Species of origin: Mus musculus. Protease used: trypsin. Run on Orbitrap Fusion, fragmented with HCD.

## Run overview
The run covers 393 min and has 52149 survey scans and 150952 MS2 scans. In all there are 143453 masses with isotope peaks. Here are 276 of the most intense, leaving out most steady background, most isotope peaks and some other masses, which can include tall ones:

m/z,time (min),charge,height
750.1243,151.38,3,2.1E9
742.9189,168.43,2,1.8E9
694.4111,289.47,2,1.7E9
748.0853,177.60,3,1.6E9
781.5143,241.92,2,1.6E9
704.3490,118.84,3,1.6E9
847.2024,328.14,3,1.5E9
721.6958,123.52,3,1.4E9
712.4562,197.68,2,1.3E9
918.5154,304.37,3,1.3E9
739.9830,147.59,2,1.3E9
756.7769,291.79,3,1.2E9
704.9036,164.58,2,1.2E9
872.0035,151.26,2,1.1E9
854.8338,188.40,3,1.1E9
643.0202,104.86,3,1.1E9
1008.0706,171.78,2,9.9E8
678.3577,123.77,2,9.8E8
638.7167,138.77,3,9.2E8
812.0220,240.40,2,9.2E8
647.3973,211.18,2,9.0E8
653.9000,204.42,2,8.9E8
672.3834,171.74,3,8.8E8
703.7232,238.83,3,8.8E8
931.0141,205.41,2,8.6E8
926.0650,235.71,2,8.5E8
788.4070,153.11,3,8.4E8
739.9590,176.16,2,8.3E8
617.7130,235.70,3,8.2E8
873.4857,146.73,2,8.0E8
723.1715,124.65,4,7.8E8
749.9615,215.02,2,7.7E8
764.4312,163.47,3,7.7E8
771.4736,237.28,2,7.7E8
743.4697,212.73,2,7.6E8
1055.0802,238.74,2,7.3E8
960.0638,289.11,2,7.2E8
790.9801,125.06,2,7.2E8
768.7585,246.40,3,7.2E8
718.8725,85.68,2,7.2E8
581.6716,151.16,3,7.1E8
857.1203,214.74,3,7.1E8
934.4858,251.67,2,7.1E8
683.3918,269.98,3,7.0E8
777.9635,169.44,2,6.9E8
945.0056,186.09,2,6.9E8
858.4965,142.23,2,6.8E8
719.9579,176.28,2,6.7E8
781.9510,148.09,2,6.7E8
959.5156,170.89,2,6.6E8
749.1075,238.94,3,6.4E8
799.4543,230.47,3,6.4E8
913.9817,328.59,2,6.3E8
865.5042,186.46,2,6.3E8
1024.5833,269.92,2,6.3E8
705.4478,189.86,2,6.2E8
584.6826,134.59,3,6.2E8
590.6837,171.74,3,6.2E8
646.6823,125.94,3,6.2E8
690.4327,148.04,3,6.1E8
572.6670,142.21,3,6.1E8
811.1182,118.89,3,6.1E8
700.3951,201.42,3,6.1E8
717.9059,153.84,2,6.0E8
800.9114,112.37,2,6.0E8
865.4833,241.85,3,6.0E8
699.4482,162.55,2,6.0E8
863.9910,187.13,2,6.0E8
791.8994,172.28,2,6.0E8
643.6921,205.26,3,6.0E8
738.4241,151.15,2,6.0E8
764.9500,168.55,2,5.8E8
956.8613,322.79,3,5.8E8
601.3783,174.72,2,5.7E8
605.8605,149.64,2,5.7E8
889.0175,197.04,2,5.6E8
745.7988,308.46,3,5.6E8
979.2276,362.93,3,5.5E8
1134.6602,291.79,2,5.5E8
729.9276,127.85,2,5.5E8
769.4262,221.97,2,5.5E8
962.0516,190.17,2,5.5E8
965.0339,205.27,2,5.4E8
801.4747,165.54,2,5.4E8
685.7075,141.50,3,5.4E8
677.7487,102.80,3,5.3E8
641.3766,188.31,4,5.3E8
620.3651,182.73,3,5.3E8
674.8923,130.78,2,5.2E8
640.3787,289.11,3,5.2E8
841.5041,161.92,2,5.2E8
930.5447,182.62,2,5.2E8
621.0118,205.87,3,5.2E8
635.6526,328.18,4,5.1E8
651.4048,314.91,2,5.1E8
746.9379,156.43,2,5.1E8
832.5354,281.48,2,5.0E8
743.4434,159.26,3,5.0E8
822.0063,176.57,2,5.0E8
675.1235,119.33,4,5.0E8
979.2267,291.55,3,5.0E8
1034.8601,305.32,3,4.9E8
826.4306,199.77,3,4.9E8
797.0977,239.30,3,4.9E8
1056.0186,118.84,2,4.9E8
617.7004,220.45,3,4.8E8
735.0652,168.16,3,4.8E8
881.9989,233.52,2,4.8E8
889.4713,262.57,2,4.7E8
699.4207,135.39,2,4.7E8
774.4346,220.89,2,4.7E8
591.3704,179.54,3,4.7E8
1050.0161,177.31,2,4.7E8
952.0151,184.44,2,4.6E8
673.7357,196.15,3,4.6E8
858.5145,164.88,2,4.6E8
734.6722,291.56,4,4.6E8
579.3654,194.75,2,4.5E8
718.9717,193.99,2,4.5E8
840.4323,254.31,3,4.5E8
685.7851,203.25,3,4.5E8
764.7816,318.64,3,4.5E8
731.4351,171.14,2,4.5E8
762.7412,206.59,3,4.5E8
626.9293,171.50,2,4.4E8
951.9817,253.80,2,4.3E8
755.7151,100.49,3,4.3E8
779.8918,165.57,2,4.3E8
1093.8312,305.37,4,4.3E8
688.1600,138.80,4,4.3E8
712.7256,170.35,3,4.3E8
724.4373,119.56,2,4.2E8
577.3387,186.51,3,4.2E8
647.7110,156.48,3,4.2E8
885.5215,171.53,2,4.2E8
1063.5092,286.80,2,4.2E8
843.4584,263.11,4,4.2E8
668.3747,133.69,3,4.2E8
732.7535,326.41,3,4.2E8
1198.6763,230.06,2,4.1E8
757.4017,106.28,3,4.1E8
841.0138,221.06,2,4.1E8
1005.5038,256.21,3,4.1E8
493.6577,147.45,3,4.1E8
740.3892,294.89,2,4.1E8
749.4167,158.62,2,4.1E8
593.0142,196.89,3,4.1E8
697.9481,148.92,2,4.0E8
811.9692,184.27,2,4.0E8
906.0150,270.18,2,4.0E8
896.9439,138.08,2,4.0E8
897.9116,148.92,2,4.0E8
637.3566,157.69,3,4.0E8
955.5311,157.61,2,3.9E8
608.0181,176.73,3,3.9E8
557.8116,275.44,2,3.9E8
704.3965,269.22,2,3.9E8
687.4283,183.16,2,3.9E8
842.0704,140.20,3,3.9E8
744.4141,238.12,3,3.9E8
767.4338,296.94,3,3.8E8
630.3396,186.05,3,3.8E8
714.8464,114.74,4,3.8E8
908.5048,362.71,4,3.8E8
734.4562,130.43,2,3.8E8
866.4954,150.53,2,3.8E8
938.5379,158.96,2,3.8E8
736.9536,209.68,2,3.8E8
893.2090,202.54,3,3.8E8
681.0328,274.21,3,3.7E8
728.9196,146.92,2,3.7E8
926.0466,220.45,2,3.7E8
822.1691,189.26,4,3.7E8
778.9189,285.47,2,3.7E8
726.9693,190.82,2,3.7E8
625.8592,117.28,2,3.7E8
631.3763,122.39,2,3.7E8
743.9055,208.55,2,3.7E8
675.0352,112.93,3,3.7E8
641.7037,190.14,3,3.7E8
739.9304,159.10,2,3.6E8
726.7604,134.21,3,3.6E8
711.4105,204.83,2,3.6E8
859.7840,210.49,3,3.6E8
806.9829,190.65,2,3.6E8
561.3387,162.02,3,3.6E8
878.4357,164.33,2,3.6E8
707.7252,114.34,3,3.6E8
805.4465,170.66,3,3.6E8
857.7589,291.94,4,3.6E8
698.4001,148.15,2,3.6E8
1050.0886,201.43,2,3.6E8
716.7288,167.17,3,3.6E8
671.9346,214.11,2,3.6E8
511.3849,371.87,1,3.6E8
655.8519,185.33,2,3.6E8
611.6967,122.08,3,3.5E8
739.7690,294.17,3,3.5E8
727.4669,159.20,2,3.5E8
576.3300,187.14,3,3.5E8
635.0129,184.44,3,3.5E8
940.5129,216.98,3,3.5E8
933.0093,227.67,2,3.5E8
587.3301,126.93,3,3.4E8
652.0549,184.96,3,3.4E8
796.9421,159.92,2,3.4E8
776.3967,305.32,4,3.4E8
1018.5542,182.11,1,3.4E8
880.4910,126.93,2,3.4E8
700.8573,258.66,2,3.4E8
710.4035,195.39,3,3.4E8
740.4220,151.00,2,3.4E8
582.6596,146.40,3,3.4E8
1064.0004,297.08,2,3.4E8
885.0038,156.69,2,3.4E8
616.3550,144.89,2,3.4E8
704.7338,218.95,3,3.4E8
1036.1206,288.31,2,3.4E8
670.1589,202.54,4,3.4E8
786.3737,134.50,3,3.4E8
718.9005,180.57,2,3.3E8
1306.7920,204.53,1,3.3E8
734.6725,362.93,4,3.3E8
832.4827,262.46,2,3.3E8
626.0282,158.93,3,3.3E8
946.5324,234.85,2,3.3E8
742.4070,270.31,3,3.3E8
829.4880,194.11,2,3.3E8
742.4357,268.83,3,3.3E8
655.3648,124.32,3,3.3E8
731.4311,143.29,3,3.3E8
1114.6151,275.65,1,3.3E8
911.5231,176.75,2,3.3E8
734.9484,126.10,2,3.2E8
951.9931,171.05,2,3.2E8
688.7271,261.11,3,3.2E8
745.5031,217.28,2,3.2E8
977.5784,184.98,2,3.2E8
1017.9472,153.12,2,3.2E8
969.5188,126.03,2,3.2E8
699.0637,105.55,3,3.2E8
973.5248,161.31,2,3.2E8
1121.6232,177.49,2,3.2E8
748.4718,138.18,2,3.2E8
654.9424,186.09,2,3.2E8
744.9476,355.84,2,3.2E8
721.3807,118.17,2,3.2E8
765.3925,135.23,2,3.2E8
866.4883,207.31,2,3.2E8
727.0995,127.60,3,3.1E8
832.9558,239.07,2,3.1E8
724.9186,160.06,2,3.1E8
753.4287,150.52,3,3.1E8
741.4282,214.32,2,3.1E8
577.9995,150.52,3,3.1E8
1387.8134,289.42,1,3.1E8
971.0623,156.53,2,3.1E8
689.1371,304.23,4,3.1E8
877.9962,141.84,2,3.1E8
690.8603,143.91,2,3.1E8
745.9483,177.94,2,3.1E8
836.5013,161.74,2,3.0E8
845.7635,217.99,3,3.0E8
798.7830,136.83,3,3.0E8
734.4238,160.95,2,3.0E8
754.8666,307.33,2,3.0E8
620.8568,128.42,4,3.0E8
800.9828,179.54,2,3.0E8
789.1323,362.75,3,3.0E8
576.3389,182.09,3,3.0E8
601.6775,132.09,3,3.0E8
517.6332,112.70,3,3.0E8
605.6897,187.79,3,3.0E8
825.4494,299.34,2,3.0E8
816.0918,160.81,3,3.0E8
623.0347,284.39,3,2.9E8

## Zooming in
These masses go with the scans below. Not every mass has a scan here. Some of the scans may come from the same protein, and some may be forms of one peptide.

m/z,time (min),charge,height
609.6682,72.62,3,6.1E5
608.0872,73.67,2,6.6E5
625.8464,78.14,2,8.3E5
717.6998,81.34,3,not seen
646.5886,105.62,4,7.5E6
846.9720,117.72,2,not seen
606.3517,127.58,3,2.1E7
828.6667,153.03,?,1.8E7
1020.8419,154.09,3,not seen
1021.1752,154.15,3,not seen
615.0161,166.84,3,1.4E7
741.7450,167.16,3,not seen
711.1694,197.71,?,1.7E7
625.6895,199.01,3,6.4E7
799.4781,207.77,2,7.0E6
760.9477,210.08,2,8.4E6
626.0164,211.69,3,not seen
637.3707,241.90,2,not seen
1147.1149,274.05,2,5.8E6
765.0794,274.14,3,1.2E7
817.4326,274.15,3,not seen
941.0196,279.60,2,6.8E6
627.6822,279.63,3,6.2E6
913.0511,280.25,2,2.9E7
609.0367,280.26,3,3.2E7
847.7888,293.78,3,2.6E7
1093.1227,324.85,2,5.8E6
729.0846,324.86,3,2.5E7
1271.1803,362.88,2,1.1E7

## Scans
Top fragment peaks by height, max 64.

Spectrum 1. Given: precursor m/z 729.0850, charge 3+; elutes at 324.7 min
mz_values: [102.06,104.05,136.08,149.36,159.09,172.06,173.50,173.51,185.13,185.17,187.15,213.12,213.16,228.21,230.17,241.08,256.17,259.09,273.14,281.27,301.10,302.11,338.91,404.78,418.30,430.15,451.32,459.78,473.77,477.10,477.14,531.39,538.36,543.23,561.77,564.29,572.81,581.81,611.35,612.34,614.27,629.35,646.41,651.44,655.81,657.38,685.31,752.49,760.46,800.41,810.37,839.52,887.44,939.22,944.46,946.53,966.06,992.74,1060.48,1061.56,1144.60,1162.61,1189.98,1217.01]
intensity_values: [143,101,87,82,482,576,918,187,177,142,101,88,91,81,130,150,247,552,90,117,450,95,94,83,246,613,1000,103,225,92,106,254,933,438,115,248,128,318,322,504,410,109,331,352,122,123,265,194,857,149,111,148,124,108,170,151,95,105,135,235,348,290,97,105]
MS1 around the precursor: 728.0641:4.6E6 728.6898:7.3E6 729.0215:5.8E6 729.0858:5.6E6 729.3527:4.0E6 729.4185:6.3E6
Best hit: (tmtpro)-LLDNWDTLASTLSK(tmtpro) - near certain
Source protein: Apolipoprotein A-I (APOA1, P15497, Bos taurus), a common contaminant
Fragment ions:
* 451.32 = y_1
* 538.36 = y_2
* 651.44 = y_3
* 752.49 = y_4
* 839.52 = y_5
* 418.30 = b_1
* 531.39 = b_2
* 646.41 = b_3
* 760.46 = b_4
* 946.53 = b_5
* 1061.56 = b_6
* 1162.61 = b_7
* 611.35 = y_9-H2O 2+
* 1144.60 = b_7-H2O
* 159.09 = W immonium

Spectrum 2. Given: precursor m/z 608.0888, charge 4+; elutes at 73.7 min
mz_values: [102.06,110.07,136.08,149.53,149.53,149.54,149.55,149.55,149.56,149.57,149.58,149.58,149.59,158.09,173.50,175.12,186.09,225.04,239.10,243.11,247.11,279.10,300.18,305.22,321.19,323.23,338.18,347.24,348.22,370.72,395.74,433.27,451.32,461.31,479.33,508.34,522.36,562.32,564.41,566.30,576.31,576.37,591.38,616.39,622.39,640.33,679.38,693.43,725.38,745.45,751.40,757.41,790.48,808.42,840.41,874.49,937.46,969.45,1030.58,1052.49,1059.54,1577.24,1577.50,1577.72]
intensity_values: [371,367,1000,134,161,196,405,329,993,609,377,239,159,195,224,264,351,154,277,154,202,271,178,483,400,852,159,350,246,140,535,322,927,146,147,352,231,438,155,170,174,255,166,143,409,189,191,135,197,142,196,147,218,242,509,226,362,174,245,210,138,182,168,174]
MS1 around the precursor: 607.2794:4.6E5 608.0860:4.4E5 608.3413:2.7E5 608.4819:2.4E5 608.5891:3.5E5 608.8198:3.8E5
Best hit: unidentified

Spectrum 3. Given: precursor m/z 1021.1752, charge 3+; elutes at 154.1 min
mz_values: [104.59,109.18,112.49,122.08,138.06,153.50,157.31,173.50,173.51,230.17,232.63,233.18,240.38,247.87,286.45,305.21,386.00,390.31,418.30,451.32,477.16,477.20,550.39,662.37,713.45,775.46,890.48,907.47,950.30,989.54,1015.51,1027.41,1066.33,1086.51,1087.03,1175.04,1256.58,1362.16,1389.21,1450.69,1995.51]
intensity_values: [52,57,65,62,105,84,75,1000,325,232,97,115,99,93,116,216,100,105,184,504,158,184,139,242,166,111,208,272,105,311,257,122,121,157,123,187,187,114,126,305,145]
Best hit: (tmtpro)-IEDIDNEDREN(deam)PQLC(cam)SDYVK(tmtpro) - long shot or (tmtpro)-IEDIDNEDRENPQ(deam)LC(cam)SDYVK(tmtpro) - long shot or (tmtpro)-IEDIDNEDRENPQLC(cam)SDYVK(tmtpro) selected as M+1 - long shot or (tmtpro)-IEDIDN(deam)EDRENPQLC(cam)SDYVK(tmtpro) - long shot
Source protein: G2/mitotic-specific cyclin-B2 (Ccnb2, P30276)
Fragment ions (top candidate):
* 451.32 = y_1
* 550.39 = y_2
* 713.45 = y_3
* 907.47 = y_12 2+
* 1086.51 = y_15 2+
* 418.30 = b_1
* 662.37 = b_3
* 775.46 = b_4
* 890.48 = b_5
* 1175.04 = b_17 2+
* 1256.58 = b_18 2+
* 390.31 = a_1
* 1015.51 = p-NH3 3+
* 305.21 = intact tag

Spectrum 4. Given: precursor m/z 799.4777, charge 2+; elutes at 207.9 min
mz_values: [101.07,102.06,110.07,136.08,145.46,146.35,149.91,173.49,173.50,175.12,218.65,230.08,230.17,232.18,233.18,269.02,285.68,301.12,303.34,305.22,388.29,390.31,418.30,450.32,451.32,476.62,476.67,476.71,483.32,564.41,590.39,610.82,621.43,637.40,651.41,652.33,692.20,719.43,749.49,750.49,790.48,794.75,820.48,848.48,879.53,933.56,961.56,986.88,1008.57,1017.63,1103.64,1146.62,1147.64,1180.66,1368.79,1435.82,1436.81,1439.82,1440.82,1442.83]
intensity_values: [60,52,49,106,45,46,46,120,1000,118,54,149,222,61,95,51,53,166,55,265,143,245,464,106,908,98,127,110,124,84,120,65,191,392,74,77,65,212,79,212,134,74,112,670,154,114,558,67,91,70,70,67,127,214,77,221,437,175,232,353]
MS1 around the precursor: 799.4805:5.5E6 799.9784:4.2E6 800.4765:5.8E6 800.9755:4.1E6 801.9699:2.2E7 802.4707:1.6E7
Best hit: (tmtpro)-LTAEELWK(tmtpro) - near certain
Source protein: Small ribosomal subunit protein uS5m (Mrps5, Q99N87)
Fragment ions:
* 451.32 = y_1
* 637.40 = y_2
* 750.49 = y_3
* 879.53 = y_4
* 1008.57 = y_5
* 1180.66 = y_7
* 418.30 = b_1
* 590.39 = b_3
* 719.43 = b_4
* 848.48 = b_5
* 961.56 = b_6
* 1147.64 = b_7
* 390.31 = a_1
* 820.48 = a_5
* 933.56 = a_6
* 790.48 = p-H2O 2+
* 102.06 = E immonium
* 305.22 = intact tag

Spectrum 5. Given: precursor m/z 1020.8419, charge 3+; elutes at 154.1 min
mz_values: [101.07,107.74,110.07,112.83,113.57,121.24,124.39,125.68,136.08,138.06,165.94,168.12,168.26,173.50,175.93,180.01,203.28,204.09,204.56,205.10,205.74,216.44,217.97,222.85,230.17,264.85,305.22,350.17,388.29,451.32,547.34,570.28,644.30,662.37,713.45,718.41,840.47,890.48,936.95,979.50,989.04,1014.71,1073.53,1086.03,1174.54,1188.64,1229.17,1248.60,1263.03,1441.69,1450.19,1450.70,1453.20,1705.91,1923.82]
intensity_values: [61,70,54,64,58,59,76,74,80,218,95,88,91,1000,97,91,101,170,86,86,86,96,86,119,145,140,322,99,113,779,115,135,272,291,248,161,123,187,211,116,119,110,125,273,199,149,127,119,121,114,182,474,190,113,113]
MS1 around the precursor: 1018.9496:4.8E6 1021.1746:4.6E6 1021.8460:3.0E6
Best hit: (tmtpro)-IEDIDNEDRENPQLC(cam)SDYVK(tmtpro) - very likely
Source protein: G2/mitotic-specific cyclin-B2 (Ccnb2, P30276)
Fragment ions:
* 451.32 = y_1
* 713.45 = y_3
* 1188.64 = y_7
* 1086.03 = y_15 2+
* 547.34 = b_2
* 662.37 = b_3
* 890.48 = b_5
* 1248.60 = b_8
* 936.95 = b_13 2+
* 1073.53 = b_15 2+
* 1174.54 = b_17 2+
* 101.07 = Q immonium
* 136.08 = Y immonium
* 305.22 = intact tag

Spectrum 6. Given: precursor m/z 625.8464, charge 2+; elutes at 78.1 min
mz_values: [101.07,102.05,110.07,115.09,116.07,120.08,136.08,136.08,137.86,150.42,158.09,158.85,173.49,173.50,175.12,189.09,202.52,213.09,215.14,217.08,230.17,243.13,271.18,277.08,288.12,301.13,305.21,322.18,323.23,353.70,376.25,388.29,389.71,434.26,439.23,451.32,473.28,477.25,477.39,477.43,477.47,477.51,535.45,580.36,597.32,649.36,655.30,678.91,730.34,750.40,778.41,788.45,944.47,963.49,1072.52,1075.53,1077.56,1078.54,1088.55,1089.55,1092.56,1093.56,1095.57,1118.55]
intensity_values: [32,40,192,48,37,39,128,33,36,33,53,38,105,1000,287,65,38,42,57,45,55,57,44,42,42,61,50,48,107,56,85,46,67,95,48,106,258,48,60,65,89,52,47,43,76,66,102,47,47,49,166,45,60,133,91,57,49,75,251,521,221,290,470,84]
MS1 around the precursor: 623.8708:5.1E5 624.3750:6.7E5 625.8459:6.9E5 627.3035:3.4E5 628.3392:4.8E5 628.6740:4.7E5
Best hit: (tmtpro)-AC(cam)IEGQLR - very likely
Source protein: Tonsoku-like protein (Tonsl, Q6NZL6)
Fragment ions:
* 175.12 = y_1
* 473.28 = y_4
* 376.25 = b_1
* 649.36 = b_3
* 778.41 = b_4
* 963.49 = b_6
* 158.09 = y_1-NH3
* 271.18 = y_2-NH3
* 101.07 = Q immonium
* 102.05 = E immonium
* 305.21 = intact tag

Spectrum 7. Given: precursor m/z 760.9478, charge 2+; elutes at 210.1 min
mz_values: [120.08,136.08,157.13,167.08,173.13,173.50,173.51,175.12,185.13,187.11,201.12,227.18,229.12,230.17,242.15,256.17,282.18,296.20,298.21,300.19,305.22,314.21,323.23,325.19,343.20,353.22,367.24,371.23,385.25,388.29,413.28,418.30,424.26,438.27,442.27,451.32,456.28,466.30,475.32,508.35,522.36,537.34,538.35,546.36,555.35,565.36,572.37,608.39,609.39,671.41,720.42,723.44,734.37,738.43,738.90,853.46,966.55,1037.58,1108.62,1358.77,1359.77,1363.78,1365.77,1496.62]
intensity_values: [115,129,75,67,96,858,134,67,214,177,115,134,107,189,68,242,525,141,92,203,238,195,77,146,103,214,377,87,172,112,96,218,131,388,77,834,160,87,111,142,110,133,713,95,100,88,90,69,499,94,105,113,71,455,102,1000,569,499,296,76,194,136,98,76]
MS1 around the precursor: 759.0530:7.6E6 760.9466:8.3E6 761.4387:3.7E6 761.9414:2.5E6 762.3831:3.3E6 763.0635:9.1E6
Best hit: VSILAAIDEASK(tmtpro) - near certain
Source protein: Apolipoprotein A-I (APOA1, P15497, Bos taurus), a common contaminant
Fragment ions:
* 451.32 = y_1
* 538.35 = y_2
* 609.39 = y_3
* 738.43 = y_4
* 853.46 = y_5
* 966.55 = y_6
* 1037.58 = y_7
* 1108.62 = y_8
* 187.11 = b_2
* 300.19 = b_3
* 413.28 = b_4
* 555.35 = b_6
* 720.42 = y_4-H2O
* 282.18 = b_3-H2O
* 466.30 = b_5-H2O
* 537.34 = b_6-H2O
* 157.13 = LA-CO internal
* 173.13 = SI-CO internal
* 185.13 = LA internal
* 201.12 = SI internal
* 227.18 = IL internal
* 229.12 = ID internal
* 256.17 = LAA internal
* 296.20 = SIL-H2O internal
* 298.21 = ILA internal
* 314.21 = SIL internal
* 385.25 = SILA internal
* 305.22 = intact tag

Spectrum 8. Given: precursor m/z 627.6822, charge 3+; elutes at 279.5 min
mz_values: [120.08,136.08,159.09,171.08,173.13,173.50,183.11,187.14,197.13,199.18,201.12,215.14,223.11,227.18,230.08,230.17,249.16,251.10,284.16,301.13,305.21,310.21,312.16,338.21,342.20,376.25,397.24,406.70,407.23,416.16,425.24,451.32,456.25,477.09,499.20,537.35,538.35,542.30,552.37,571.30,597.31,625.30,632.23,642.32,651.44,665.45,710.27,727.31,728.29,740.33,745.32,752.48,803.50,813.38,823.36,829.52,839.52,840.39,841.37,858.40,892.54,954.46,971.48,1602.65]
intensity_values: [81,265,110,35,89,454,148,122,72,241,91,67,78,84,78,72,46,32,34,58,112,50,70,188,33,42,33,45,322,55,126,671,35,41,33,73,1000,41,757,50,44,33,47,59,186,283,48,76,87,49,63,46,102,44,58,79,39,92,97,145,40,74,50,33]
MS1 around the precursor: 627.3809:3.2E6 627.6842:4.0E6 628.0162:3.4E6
Relative to scan 1, the neutral mass is about 304.21 Da lighter. Shared peaks include that scan's y_1, y_2, y_3, y_4 and y_5. Moved by the same mass: that scan's b_2 to 227.18, b_3 to 342.20, b_4 to 456.25, b_5 to 642.32, b_7 to 858.40.
Best hit: LLDNWDTLASTLSK(tmtpro) - near certain
Source protein: Apolipoprotein A-I (APOA1, P15497, Bos taurus), a common contaminant
Fragment ions:
* 451.32 = y_1
* 538.35 = y_2
* 651.44 = y_3
* 752.48 = y_4
* 839.52 = y_5
* 227.18 = b_2
* 342.20 = b_3
* 456.25 = b_4
* 642.32 = b_5
* 858.40 = b_7
* 971.48 = b_8
* 892.54 = y_6-H2O
* 625.30 = b_5-NH3
* 740.33 = b_6-NH3
* 840.39 = b_7-H2O
* 841.37 = b_7-NH3
* 954.46 = b_8-NH3
* 199.18 = a_2
* 416.16 = DNW internal
* 159.09 = W immonium
* 305.21 = intact tag

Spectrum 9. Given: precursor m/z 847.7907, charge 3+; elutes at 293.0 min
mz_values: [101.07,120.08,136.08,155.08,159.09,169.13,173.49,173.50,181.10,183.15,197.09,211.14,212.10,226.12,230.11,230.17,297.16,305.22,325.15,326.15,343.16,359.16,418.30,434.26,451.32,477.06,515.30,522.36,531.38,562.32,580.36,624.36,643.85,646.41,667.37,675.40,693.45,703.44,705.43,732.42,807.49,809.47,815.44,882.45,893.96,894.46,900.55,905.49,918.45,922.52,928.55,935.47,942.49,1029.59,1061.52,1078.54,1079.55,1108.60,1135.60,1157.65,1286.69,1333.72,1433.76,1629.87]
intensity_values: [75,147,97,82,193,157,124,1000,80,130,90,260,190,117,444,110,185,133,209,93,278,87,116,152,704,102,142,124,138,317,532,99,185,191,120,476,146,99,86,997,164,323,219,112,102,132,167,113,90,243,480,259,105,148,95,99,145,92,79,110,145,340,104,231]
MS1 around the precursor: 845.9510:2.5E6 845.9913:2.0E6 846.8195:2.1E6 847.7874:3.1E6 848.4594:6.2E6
Best hit: (tmtpro)-EQLGPVTQEFWDNLEK(tmtpro) - near certain
Source protein: Apolipoprotein A-I (APOA1, P15497, Bos taurus), a common contaminant
Fragment ions:
* 451.32 = y_1
* 580.36 = y_2
* 693.45 = y_3
* 807.49 = y_4
* 922.52 = y_5
* 1108.60 = y_6
* 434.26 = b_1
* 562.32 = b_2
* 675.40 = b_3
* 732.42 = b_4
* 928.55 = b_6
* 1029.59 = b_7
* 1157.65 = b_8
* 1286.69 = b_9
* 1433.76 = b_10
* 905.49 = y_5-NH3
* 900.55 = a_6
* 155.08 = GP internal
* 212.10 = TQ-H2O internal
* 230.11 = TQ internal
* 343.16 = DNL internal
* 359.16 = TQE internal
* 101.07 = Q immonium
* 120.08 = F immonium
* 159.09 = W immonium
* 305.22 = intact tag

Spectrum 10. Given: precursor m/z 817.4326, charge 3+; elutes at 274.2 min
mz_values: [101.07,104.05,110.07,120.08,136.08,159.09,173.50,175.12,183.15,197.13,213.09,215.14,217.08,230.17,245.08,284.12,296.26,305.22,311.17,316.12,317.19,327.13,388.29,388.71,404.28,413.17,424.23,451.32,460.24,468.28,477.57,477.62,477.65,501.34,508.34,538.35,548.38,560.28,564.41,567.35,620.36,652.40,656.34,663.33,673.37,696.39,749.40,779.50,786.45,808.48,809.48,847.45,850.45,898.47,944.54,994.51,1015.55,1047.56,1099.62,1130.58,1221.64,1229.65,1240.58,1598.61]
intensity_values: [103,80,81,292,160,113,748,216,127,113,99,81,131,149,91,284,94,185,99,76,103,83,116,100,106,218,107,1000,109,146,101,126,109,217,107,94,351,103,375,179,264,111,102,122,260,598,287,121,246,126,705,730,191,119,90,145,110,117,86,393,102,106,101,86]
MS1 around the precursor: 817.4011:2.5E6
Best hit: (tmtpro)-YVQ(deam)LPADEVDTQLLQDAAR - near certain
Source protein: U6 snRNA-associated Sm-like protein LSm2 (Lsm2, O35900)
Fragment ions:
* 175.12 = y_1
* 317.19 = y_3
* 560.28 = y_5
* 673.37 = y_6
* 786.45 = y_7
* 1015.55 = y_9
* 1130.58 = y_10
* 1229.65 = y_11
* 468.28 = b_1
* 567.35 = b_2
* 696.39 = b_3
* 809.48 = b_4
* 1221.64 = b_8
* 656.34 = y_6-NH3
* 284.12 = PAD internal
* 413.17 = PADE internal
* 101.07 = Q immonium
* 136.08 = Y immonium
* 305.22 = intact tag

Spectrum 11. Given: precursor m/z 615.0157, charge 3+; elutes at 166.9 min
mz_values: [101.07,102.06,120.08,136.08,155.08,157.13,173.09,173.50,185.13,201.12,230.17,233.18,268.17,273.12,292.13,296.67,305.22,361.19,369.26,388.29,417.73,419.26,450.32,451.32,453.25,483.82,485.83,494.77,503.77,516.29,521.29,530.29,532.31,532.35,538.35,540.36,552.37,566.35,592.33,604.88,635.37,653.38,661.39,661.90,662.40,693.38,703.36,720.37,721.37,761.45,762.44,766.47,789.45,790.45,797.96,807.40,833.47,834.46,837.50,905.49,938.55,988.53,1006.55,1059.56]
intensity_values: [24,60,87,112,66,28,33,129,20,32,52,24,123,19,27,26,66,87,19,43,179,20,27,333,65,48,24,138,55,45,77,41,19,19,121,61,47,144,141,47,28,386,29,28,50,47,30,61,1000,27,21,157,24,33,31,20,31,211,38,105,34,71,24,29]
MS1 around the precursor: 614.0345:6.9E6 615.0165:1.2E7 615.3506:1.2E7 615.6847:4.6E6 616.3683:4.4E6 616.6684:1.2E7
Best hit: (tmtpro)-SEAELATALSDK(tmtpro) - near certain
Source protein: Lamin-B2 (Lmnb2, P21619)
Fragment ions:
* 451.32 = y_1
* 566.35 = y_2
* 653.38 = y_3
* 766.47 = y_4
* 837.50 = y_5
* 419.26 = y_5 2+
* 938.55 = y_6
* 521.29 = b_2
* 592.33 = b_3
* 721.37 = b_4
* 834.46 = b_5
* 905.49 = b_6
* 1006.55 = b_7
* 635.37 = y_3-H2O
* 703.36 = b_4-H2O
* 988.53 = b_7-H2O
* 1059.56 = b_8-H2O
* 693.38 = a_4
* 155.08 = AT-H2O internal
* 157.13 = LA-CO internal
* 173.09 = AT internal
* 185.13 = LA internal
* 201.12 = LS internal
* 102.06 = E immonium
* 305.22 = intact tag

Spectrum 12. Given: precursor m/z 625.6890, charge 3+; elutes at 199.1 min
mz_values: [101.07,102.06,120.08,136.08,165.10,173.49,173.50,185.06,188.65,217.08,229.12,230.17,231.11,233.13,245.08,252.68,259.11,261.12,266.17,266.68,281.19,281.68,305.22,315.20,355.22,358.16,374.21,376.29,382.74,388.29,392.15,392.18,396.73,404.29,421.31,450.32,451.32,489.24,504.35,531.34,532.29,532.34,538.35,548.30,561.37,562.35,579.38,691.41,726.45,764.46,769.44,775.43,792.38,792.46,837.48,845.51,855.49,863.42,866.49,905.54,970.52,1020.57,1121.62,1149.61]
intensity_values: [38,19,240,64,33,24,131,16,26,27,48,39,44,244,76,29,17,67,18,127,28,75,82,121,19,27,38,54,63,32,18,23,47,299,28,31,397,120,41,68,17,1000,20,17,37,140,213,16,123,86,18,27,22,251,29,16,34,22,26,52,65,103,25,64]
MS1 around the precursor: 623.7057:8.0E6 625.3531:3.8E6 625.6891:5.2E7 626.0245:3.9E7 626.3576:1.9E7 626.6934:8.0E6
Best hit: (tmtpro)-VQPYLDEFQK(tmtpro) - near certain
Source protein: Apolipoprotein A-I (APOA1, P15497, Bos taurus), a common contaminant
Fragment ions:
* 451.32 = y_1
* 579.38 = y_2
* 726.45 = y_3
* 855.49 = y_4
* 970.52 = y_5
* 404.29 = b_1
* 532.34 = b_2
* 792.46 = b_4
* 905.54 = b_5
* 1020.57 = b_6
* 1149.61 = b_7
* 561.37 = y_2-H2O
* 562.35 = y_2-NH3
* 281.68 = y_2-NH3 2+
* 355.22 = y_3-NH3 2+
* 837.48 = y_4-H2O
* 775.43 = b_4-NH3
* 376.29 = a_1
* 504.35 = a_2
* 764.46 = a_4
* 1121.62 = a_7
* 217.08 = DE-CO internal
* 229.12 = LD internal
* 233.13 = PY-CO internal
* 245.08 = DE internal
* 261.12 = PY internal
* 358.16 = LDE internal
* 374.21 = PYL internal
* 392.15 = DEF internal
* 392.18 = YLD internal
* 489.24 = PYLD internal
* 101.07 = Q immonium
* 102.06 = E immonium
* 120.08 = F immonium
* 136.08 = Y immonium
* 305.22 = intact tag

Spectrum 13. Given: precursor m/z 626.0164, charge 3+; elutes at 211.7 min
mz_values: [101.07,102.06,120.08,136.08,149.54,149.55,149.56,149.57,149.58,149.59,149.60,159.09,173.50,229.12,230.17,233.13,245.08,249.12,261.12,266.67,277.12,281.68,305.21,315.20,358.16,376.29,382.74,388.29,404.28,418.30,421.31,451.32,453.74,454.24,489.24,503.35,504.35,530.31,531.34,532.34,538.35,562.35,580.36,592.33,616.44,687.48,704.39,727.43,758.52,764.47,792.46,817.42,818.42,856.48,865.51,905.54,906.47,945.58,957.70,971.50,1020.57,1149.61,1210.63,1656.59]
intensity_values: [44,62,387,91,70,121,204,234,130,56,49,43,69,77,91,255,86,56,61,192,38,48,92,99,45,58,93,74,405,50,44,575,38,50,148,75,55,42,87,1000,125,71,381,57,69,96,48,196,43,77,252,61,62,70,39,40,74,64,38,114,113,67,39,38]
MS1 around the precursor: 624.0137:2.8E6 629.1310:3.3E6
Relative to scan 12, the neutral mass is about 0.98 Da heavier. Recurring here: scan 12's b_1, b_2, b_4, b_5, b_6, b_7 and y_1. Moved by the same mass: scan 12's y_2 to 580.36, y_3 to 727.43, y_4 to 856.48, y_5 to 971.50.
Best hit: (tmtpro)-VQPYLDEFQ(deam)K(tmtpro) - near certain
Source protein: Apolipoprotein A-I (APOA1, P15497, Bos taurus), a common contaminant
Fragment ions:
* 451.32 = y_1
* 580.36 = y_2
* 727.43 = y_3
* 856.48 = y_4
* 971.50 = y_5
* 404.28 = b_1
* 532.34 = b_2
* 792.46 = b_4
* 905.54 = b_5
* 1020.57 = b_6
* 1149.61 = b_7
* 562.35 = y_2-H2O
* 376.29 = a_1
* 504.35 = a_2
* 764.47 = a_4
* 229.12 = LD internal
* 233.13 = PY-CO internal
* 245.08 = DE internal
* 249.12 = EF-CO internal
* 261.12 = PY internal
* 277.12 = EF internal
* 358.16 = LDE internal
* 489.24 = PYLD internal
* 101.07 = Q immonium
* 102.06 = E immonium
* 120.08 = F immonium
* 136.08 = Y immonium
* 305.21 = intact tag

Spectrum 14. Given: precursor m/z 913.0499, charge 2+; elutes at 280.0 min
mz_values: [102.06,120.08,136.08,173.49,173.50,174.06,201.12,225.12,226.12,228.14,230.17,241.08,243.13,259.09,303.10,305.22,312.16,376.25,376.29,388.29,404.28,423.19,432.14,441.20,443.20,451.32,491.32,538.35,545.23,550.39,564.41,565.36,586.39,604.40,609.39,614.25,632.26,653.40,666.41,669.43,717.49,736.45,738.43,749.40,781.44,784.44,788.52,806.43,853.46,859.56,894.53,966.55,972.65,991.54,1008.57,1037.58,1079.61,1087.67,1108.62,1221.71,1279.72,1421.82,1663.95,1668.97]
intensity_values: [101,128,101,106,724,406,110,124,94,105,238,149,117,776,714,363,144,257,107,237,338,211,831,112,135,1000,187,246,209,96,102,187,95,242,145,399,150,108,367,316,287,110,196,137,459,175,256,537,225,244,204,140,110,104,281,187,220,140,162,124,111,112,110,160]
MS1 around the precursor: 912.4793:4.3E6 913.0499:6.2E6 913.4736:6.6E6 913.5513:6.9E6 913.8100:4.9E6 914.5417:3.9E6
Compared with scan 7, this peptide measures about 304.20 Da heavier. Shared peaks include scan 7's y_1, y_2, y_3, y_4, y_5, y_6, y_7 and y_8. Shifted by that mass: scan 7's b_2 to 491.32, b_3 to 604.40, b_4 to 717.49, b_6 to 859.56.
Best hit: (tmtpro)-VSILAAIDEASK(tmtpro) - near certain
Source protein: Apolipoprotein A-I (APOA1, P15497, Bos taurus), a common contaminant
Fragment ions:
* 451.32 = y_1
* 538.35 = y_2
* 609.39 = y_3
* 738.43 = y_4
* 853.46 = y_5
* 966.55 = y_6
* 1037.58 = y_7
* 1108.62 = y_8
* 1221.71 = y_9
* 1421.82 = y_11
* 404.28 = b_1
* 491.32 = b_2
* 604.40 = b_3
* 717.49 = b_4
* 788.52 = b_5
* 859.56 = b_6
* 972.65 = b_7
* 1087.67 = b_8
* 586.39 = b_3-H2O
* 376.29 = a_1
* 102.06 = E immonium
* 305.22 = intact tag

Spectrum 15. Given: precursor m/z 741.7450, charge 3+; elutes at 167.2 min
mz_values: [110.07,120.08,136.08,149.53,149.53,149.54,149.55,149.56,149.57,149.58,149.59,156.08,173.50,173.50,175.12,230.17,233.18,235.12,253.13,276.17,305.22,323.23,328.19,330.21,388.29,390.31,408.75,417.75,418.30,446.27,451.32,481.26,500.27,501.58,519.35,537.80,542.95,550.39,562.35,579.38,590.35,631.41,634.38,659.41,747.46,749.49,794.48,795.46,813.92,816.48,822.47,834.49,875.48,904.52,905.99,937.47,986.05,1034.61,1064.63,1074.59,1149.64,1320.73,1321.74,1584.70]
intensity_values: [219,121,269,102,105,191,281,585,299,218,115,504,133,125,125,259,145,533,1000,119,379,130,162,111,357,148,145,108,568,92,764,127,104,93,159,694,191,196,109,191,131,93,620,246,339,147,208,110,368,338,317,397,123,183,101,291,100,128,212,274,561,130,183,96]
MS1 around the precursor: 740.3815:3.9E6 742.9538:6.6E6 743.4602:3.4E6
Best hit: (tmtpro)-LTDISVTDPEK(tmtpro)YPH - near certain
Source protein: U6 snRNA-associated Sm-like protein LSm2 (Lsm2, O35900)
Fragment ions:
* 156.08 = y_1
* 253.13 = y_2
* 1074.59 = y_6
* 537.80 = y_6 2+
* 418.30 = b_1
* 519.35 = b_2
* 634.38 = b_3
* 747.46 = b_4
* 834.49 = b_5
* 1034.61 = b_7
* 1149.64 = b_8
* 904.52 = b_11 2+
* 986.05 = b_12 2+
* 235.12 = y_2-H2O
* 816.48 = b_5-H2O
* 390.31 = a_1
* 562.35 = EK(tmtpro) internal
* 659.41 = PEK(tmtpro) internal
* 822.47 = PEK(tmtpro)Y internal
* 110.07 = H immonium
* 136.08 = Y immonium
* 305.22 = intact tag

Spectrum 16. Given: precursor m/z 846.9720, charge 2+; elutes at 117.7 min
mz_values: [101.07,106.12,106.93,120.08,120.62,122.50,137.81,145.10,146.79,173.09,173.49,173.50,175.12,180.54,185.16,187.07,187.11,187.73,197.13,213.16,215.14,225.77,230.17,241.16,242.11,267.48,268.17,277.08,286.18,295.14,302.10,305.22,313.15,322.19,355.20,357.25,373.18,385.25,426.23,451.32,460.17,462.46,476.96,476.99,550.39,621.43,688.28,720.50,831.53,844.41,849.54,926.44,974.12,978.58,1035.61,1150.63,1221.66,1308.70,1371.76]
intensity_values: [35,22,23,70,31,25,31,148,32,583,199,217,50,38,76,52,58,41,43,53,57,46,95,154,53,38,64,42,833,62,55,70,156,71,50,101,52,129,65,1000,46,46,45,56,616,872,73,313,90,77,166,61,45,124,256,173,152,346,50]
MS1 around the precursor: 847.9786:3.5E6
Best hit: TALVSADGEEVAVK(tmtpro) - near certain
Source protein: Lamin-B2 (Lmnb2, P21619)
Fragment ions:
* 451.32 = y_1
* 550.39 = y_2
* 621.43 = y_3
* 720.50 = y_4
* 849.54 = y_5
* 978.58 = y_6
* 1035.61 = y_7
* 1150.63 = y_8
* 1221.66 = y_9
* 1308.70 = y_10
* 173.09 = b_2
* 286.18 = b_3
* 385.25 = b_4
* 844.41 = b_9
* 831.53 = y_5-H2O
* 268.17 = b_3-H2O
* 145.10 = a_2
* 357.25 = a_4
* 185.16 = LV-CO internal
* 187.07 = AD internal
* 187.11 = VS internal
* 213.16 = LV internal
* 302.10 = DGE internal
* 373.18 = VSAD internal
* 305.22 = intact tag

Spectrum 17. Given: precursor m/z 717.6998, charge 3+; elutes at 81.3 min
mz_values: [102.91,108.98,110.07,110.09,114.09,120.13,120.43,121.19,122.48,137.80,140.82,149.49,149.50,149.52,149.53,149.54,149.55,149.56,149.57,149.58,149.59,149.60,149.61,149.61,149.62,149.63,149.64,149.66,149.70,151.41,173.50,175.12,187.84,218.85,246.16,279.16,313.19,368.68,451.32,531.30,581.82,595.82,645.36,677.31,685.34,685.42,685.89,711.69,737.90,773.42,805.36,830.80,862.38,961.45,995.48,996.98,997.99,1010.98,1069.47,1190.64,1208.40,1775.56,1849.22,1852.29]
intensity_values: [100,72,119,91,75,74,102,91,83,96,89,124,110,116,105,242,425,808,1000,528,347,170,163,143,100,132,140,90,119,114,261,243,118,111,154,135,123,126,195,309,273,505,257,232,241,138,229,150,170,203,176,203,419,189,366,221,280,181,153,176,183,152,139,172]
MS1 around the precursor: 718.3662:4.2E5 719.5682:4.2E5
Best hit: (tmtpro)-RDVAVSEEVGQAAC(cam)EAR - near certain
Source protein: Filamin-binding LIM protein 1 (Fblim1, Q71FD7)
Fragment ions:
* 175.12 = y_1
* 246.16 = y_2
* 677.31 = y_6
* 805.36 = y_7
* 862.38 = y_8
* 961.45 = y_9
* 531.30 = b_7 2+
* 1190.64 = b_8
* 595.82 = b_8 2+
* 645.36 = b_9 2+
* 737.90 = b_11 2+
* 773.42 = b_12 2+
* 711.69 = p-H2O 3+

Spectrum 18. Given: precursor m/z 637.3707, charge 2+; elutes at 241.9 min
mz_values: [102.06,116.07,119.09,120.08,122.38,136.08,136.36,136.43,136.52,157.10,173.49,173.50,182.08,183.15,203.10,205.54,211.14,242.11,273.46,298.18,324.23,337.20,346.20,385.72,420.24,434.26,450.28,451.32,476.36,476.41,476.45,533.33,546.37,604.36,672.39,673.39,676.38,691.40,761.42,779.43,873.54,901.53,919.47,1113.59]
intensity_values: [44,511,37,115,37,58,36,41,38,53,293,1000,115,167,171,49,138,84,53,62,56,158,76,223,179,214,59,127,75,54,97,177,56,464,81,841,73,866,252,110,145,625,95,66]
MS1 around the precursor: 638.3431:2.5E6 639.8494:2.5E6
Best hit: (tmtpro)-DLASPLLGSP - near certain
Source protein: G2/mitotic-specific cyclin-B2 (Ccnb2, P30276)
Fragment ions:
* 116.07 = y_1
* 203.10 = y_2
* 420.24 = b_1
* 533.33 = b_2
* 604.36 = b_3
* 691.40 = b_4
* 901.53 = b_6
* 242.11 = y_3-H2O
* 673.39 = b_4-H2O
* 873.54 = a_6
* 183.15 = PL-CO internal
* 211.14 = PL internal
* 298.18 = SPL internal
* 324.23 = PLL internal

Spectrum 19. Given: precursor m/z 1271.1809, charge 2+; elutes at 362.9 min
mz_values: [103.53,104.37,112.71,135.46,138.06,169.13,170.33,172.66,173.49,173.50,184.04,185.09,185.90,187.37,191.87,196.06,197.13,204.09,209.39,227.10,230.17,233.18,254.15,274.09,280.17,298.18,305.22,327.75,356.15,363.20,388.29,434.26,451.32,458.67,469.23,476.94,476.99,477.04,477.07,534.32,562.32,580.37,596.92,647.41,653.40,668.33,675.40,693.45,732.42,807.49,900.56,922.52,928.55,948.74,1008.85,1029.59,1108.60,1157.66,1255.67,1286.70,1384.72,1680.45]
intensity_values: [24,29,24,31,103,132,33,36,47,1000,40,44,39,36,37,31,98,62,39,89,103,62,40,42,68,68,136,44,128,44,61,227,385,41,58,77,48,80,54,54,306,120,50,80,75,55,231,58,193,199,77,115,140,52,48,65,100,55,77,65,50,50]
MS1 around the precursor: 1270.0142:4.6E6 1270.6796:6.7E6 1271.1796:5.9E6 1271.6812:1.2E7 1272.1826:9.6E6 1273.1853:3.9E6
Same neutral mass as scan 9, in a different charge state, but 70 min later. The peaks in common include that scan's b_8, b_9, y_1, y_2, y_3, y_4, y_5 and y_6.
Best hit: (tmtpro)-EQLGPVTQEFWDNLEK(tmtpro) - near certain
Source protein: Apolipoprotein A-I (APOA1, P15497, Bos taurus), a common contaminant
Fragment ions:
* 451.32 = y_1
* 580.37 = y_2
* 693.45 = y_3
* 807.49 = y_4
* 922.52 = y_5
* 1108.60 = y_6
* 1255.67 = y_7
* 1384.72 = y_8
* 434.26 = b_1
* 562.32 = b_2
* 675.40 = b_3
* 732.42 = b_4
* 928.55 = b_6
* 1029.59 = b_7
* 1157.66 = b_8
* 1286.70 = b_9
* 534.32 = a_2
* 647.41 = a_3
* 900.56 = a_6
* 169.13 = PV-CO internal
* 197.13 = PV internal
* 254.15 = GPV internal
* 280.17 = PVT-H2O internal
* 298.18 = PVT internal
* 305.22 = intact tag

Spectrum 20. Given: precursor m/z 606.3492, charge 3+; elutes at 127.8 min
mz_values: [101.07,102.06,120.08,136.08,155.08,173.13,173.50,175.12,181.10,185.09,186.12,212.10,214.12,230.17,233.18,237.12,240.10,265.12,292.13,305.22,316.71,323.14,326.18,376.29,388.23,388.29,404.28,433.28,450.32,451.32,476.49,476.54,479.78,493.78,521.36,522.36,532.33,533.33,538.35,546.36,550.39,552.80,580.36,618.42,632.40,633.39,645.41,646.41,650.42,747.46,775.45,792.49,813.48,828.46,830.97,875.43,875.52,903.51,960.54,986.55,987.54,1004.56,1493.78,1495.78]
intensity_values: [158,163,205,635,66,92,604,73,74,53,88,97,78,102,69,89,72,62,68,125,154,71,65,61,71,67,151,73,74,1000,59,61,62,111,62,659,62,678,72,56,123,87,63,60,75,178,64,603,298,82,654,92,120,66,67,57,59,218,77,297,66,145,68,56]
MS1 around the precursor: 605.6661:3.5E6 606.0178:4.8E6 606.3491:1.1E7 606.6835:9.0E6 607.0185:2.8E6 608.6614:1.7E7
Best hit: (tmtpro)-VELEQTYQAK(tmtpro) - near certain
Source protein: Lamin-B2 (Lmnb2, P21619)
Fragment ions:
* 451.32 = y_1
* 522.36 = y_2
* 650.42 = y_3
* 813.48 = y_4
* 404.28 = b_1
* 533.33 = b_2
* 646.41 = b_3
* 775.45 = b_4
* 903.51 = b_5
* 1004.56 = b_6
* 633.39 = y_3-NH3
* 986.55 = b_6-H2O
* 987.54 = b_6-NH3
* 376.29 = a_1
* 618.42 = a_3
* 747.46 = a_4
* 875.52 = a_5
* 237.12 = TY-CO internal
* 265.12 = TY internal
* 292.13 = YQ internal
* 101.07 = Q immonium
* 102.06 = E immonium
* 136.08 = Y immonium
* 305.22 = intact tag

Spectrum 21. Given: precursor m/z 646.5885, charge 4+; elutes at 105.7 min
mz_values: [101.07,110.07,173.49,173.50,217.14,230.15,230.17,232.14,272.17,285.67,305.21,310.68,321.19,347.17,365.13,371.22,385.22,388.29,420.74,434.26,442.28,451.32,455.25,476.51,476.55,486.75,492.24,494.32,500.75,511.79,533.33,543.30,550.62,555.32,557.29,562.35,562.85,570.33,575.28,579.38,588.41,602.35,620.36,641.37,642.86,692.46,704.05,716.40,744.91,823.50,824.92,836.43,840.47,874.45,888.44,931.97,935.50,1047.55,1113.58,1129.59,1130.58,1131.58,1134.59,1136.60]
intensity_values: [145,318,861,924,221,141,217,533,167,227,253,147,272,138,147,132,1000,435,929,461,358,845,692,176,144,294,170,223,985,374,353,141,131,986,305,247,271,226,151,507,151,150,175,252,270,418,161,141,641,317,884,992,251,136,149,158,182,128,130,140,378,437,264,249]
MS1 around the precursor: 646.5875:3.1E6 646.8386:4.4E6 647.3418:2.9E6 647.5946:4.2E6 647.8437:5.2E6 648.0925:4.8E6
Best hit: (tmtpro)-EVSTDVC(cam)GFC(cam)HK(tmtpro)PVSPR - near certain
Source protein: Filamin-binding LIM protein 1 (Fblim1, Q71FD7)
Fragment ions:
* 272.17 = y_2
* 555.32 = y_5
* 494.32 = y_6 2+
* 562.85 = y_7 2+
* 642.86 = y_8 2+
* 716.40 = y_9 2+
* 744.91 = y_10 2+
* 824.92 = y_11 2+
* 874.45 = y_12 2+
* 931.97 = y_13 2+
* 434.26 = b_1
* 533.33 = b_2
* 620.36 = b_3
* 836.43 = b_5
* 935.50 = b_6
* 602.35 = b_3-H2O
* 365.13 = C(cam)GF internal
* 110.07 = H immonium
* 305.21 = intact tag
Apparently also in the isolation window: (tmtpro)-HQAQAC(cam)LMLQK(tmtpro) (3+), giving y_1 451.32, b_2 570.33, y_2 579.38, b_3 641.37, y_3 692.46, y_4 823.50, b_5 840.47, b_7 1113.58

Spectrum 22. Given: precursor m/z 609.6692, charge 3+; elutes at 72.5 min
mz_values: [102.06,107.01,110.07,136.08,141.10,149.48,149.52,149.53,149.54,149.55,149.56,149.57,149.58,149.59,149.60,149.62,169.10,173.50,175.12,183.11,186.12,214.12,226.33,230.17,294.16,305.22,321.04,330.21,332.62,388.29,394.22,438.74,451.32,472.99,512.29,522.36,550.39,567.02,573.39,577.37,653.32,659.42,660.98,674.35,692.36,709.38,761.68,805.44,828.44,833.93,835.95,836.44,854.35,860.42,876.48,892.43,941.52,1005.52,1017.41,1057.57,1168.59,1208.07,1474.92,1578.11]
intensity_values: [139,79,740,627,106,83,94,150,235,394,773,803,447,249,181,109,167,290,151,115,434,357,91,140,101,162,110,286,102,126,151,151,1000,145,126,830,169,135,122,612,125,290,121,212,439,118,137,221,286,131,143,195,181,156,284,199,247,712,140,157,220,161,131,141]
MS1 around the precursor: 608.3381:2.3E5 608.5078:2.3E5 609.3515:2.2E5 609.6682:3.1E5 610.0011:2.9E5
Best hit: (tmtpro)-EGGGSLAEYHAK(tmtpro) - near certain
Source protein: Apolipoprotein A-I (APOA1, P15497, Bos taurus), a common contaminant
Fragment ions:
* 451.32 = y_1
* 522.36 = y_2
* 659.42 = y_3
* 330.21 = y_3 2+
* 692.36 = b_5
* 805.44 = b_6
* 876.48 = b_7
* 1005.52 = b_8
* 1168.59 = b_9
* 653.32 = b_10 2+
* 674.35 = b_5-H2O
* 102.06 = E immonium
* 110.07 = H immonium
* 136.08 = Y immonium
* 305.22 = intact tag

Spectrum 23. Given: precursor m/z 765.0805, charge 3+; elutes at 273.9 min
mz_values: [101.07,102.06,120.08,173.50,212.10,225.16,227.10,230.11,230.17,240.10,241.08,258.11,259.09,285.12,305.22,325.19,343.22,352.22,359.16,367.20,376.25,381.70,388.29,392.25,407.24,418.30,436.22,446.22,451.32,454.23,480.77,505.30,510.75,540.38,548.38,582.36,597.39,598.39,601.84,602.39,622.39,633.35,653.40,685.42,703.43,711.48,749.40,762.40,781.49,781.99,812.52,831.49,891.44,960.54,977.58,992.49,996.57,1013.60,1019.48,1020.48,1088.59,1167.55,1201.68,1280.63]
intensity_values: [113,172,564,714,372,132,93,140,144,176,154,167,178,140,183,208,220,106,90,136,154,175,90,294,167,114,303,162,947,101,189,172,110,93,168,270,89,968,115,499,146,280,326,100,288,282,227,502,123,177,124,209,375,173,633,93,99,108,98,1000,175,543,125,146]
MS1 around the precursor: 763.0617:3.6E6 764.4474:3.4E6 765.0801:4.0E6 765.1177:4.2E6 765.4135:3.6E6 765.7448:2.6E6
Best hit: (tmtpro)-AEQEEEFISNTLFK(tmtpro) - near certain
Source protein: Coiled-coil domain-containing protein 6 (Ccdc6, D3YZP9)
Fragment ions:
* 451.32 = y_1
* 598.39 = y_2
* 711.48 = y_3
* 812.52 = y_4
* 1013.60 = y_6
* 376.25 = b_1
* 505.30 = b_2
* 633.35 = b_3
* 762.40 = b_4
* 891.44 = b_5
* 1020.48 = b_6
* 1167.55 = b_7
* 1280.63 = b_8
* 996.57 = y_6-NH3
* 992.49 = a_6
* 101.07 = Q immonium
* 102.06 = E immonium
* 120.08 = F immonium
* 305.22 = intact tag
Apparently also in the isolation window: (tmtpro)-SPLTQEQLIPNLAMK(tmtpro) (3+), giving y_2 582.36, b_3 602.39, y_3 653.40, b_4 703.43, b_5 831.49, b_6 960.54, y_6 977.58, b_7 1088.59, b_8 1201.68

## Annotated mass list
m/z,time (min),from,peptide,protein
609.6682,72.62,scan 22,(tmtpro)-EGGGSLAEYHAK(tmtpro),"APOA1 of Bos taurus, a contaminant"
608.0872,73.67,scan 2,unassigned,-
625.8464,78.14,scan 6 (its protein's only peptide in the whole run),(tmtpro)-AC(cam)IEGQLR,Tonsl (rests on one peptide)
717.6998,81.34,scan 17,(tmtpro)-RDVAVSEEVGQAAC(cam)EAR,Fblim1
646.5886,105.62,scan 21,(tmtpro)-EVSTDVC(cam)GFC(cam)HK(tmtpro)PVSPR,Fblim1
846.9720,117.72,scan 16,TALVSADGEEVAVK(tmtpro),Lmnb2
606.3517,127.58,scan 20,(tmtpro)-VELEQTYQAK(tmtpro),Lmnb2
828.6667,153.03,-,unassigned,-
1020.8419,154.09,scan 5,(tmtpro)-IEDIDNEDRENPQLC(cam)SDYVK(tmtpro),Ccnb2
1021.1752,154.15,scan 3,(tmtpro)-IEDIDNEDREN(deam)PQLC(cam)SDYVK(tmtpro) (modification uncertain),Ccnb2
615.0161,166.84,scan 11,(tmtpro)-SEAELATALSDK(tmtpro),Lmnb2
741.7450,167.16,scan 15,(tmtpro)-LTDISVTDPEK(tmtpro)YPH,Lsm2
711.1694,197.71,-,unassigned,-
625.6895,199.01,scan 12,(tmtpro)-VQPYLDEFQK(tmtpro),"APOA1 of Bos taurus, a contaminant"
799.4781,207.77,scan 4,(tmtpro)-LTAEELWK(tmtpro),Mrps5
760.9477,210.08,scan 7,VSILAAIDEASK(tmtpro),"APOA1 of Bos taurus, a contaminant"
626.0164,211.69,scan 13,(tmtpro)-VQPYLDEFQ(deam)K(tmtpro),"APOA1 of Bos taurus, a contaminant"
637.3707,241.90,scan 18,(tmtpro)-DLASPLLGSP,Ccnb2
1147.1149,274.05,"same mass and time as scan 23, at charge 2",(tmtpro)-AEQEEEFISNTLFK(tmtpro),Ccdc6
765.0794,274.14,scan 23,(tmtpro)-AEQEEEFISNTLFK(tmtpro),Ccdc6
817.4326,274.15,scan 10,(tmtpro)-YVQ(deam)LPADEVDTQLLQDAAR,Lsm2
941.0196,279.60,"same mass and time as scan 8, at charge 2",LLDNWDTLASTLSK(tmtpro),"APOA1 of Bos taurus, a contaminant"
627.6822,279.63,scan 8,LLDNWDTLASTLSK(tmtpro),"APOA1 of Bos taurus, a contaminant"
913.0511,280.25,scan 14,(tmtpro)-VSILAAIDEASK(tmtpro),"APOA1 of Bos taurus, a contaminant"
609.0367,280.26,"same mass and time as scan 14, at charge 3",(tmtpro)-VSILAAIDEASK(tmtpro),"APOA1 of Bos taurus, a contaminant"
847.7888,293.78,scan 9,(tmtpro)-EQLGPVTQEFWDNLEK(tmtpro),"APOA1 of Bos taurus, a contaminant"
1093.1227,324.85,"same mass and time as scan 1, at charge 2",(tmtpro)-LLDNWDTLASTLSK(tmtpro),"APOA1 of Bos taurus, a contaminant"
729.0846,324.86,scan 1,(tmtpro)-LLDNWDTLASTLSK(tmtpro),"APOA1 of Bos taurus, a contaminant"
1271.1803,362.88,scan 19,(tmtpro)-EQLGPVTQEFWDNLEK(tmtpro),"APOA1 of Bos taurus, a contaminant"

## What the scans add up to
- Scans 1, 7, 8, 9, 12, 13, 14, 19 and 22: 5 peptides of Apolipoprotein A-I (APOA1, P15497, Bos taurus), a common contaminant. These scans cover residues 69-82, 85-100, 120-129, 206-217 and 249-260 of its 265 residues.
- Scans 3, 5 and 18: 2 peptides of G2/mitotic-specific cyclin-B2 (Ccnb2, P30276). These scans cover residues 117-136 and 389-398 of its 398 residues.
- Scans 10 and 15: 2 peptides of U6 snRNA-associated Sm-like protein LSm2 (Lsm2, O35900). These scans cover residues 40-53 and 69-87 of its 95 residues.
- Scans 11, 16 and 20: 3 peptides of Lamin-B2 (Lmnb2, P21619). These scans cover residues 137-148, 254-263 and 538-551 of its 596 residues.
- Scans 17 and 21: 2 peptides of Filamin-binding LIM protein 1 (Fblim1, Q71FD7). These scans cover residues 22-38 and 179-195 of its 375 residues.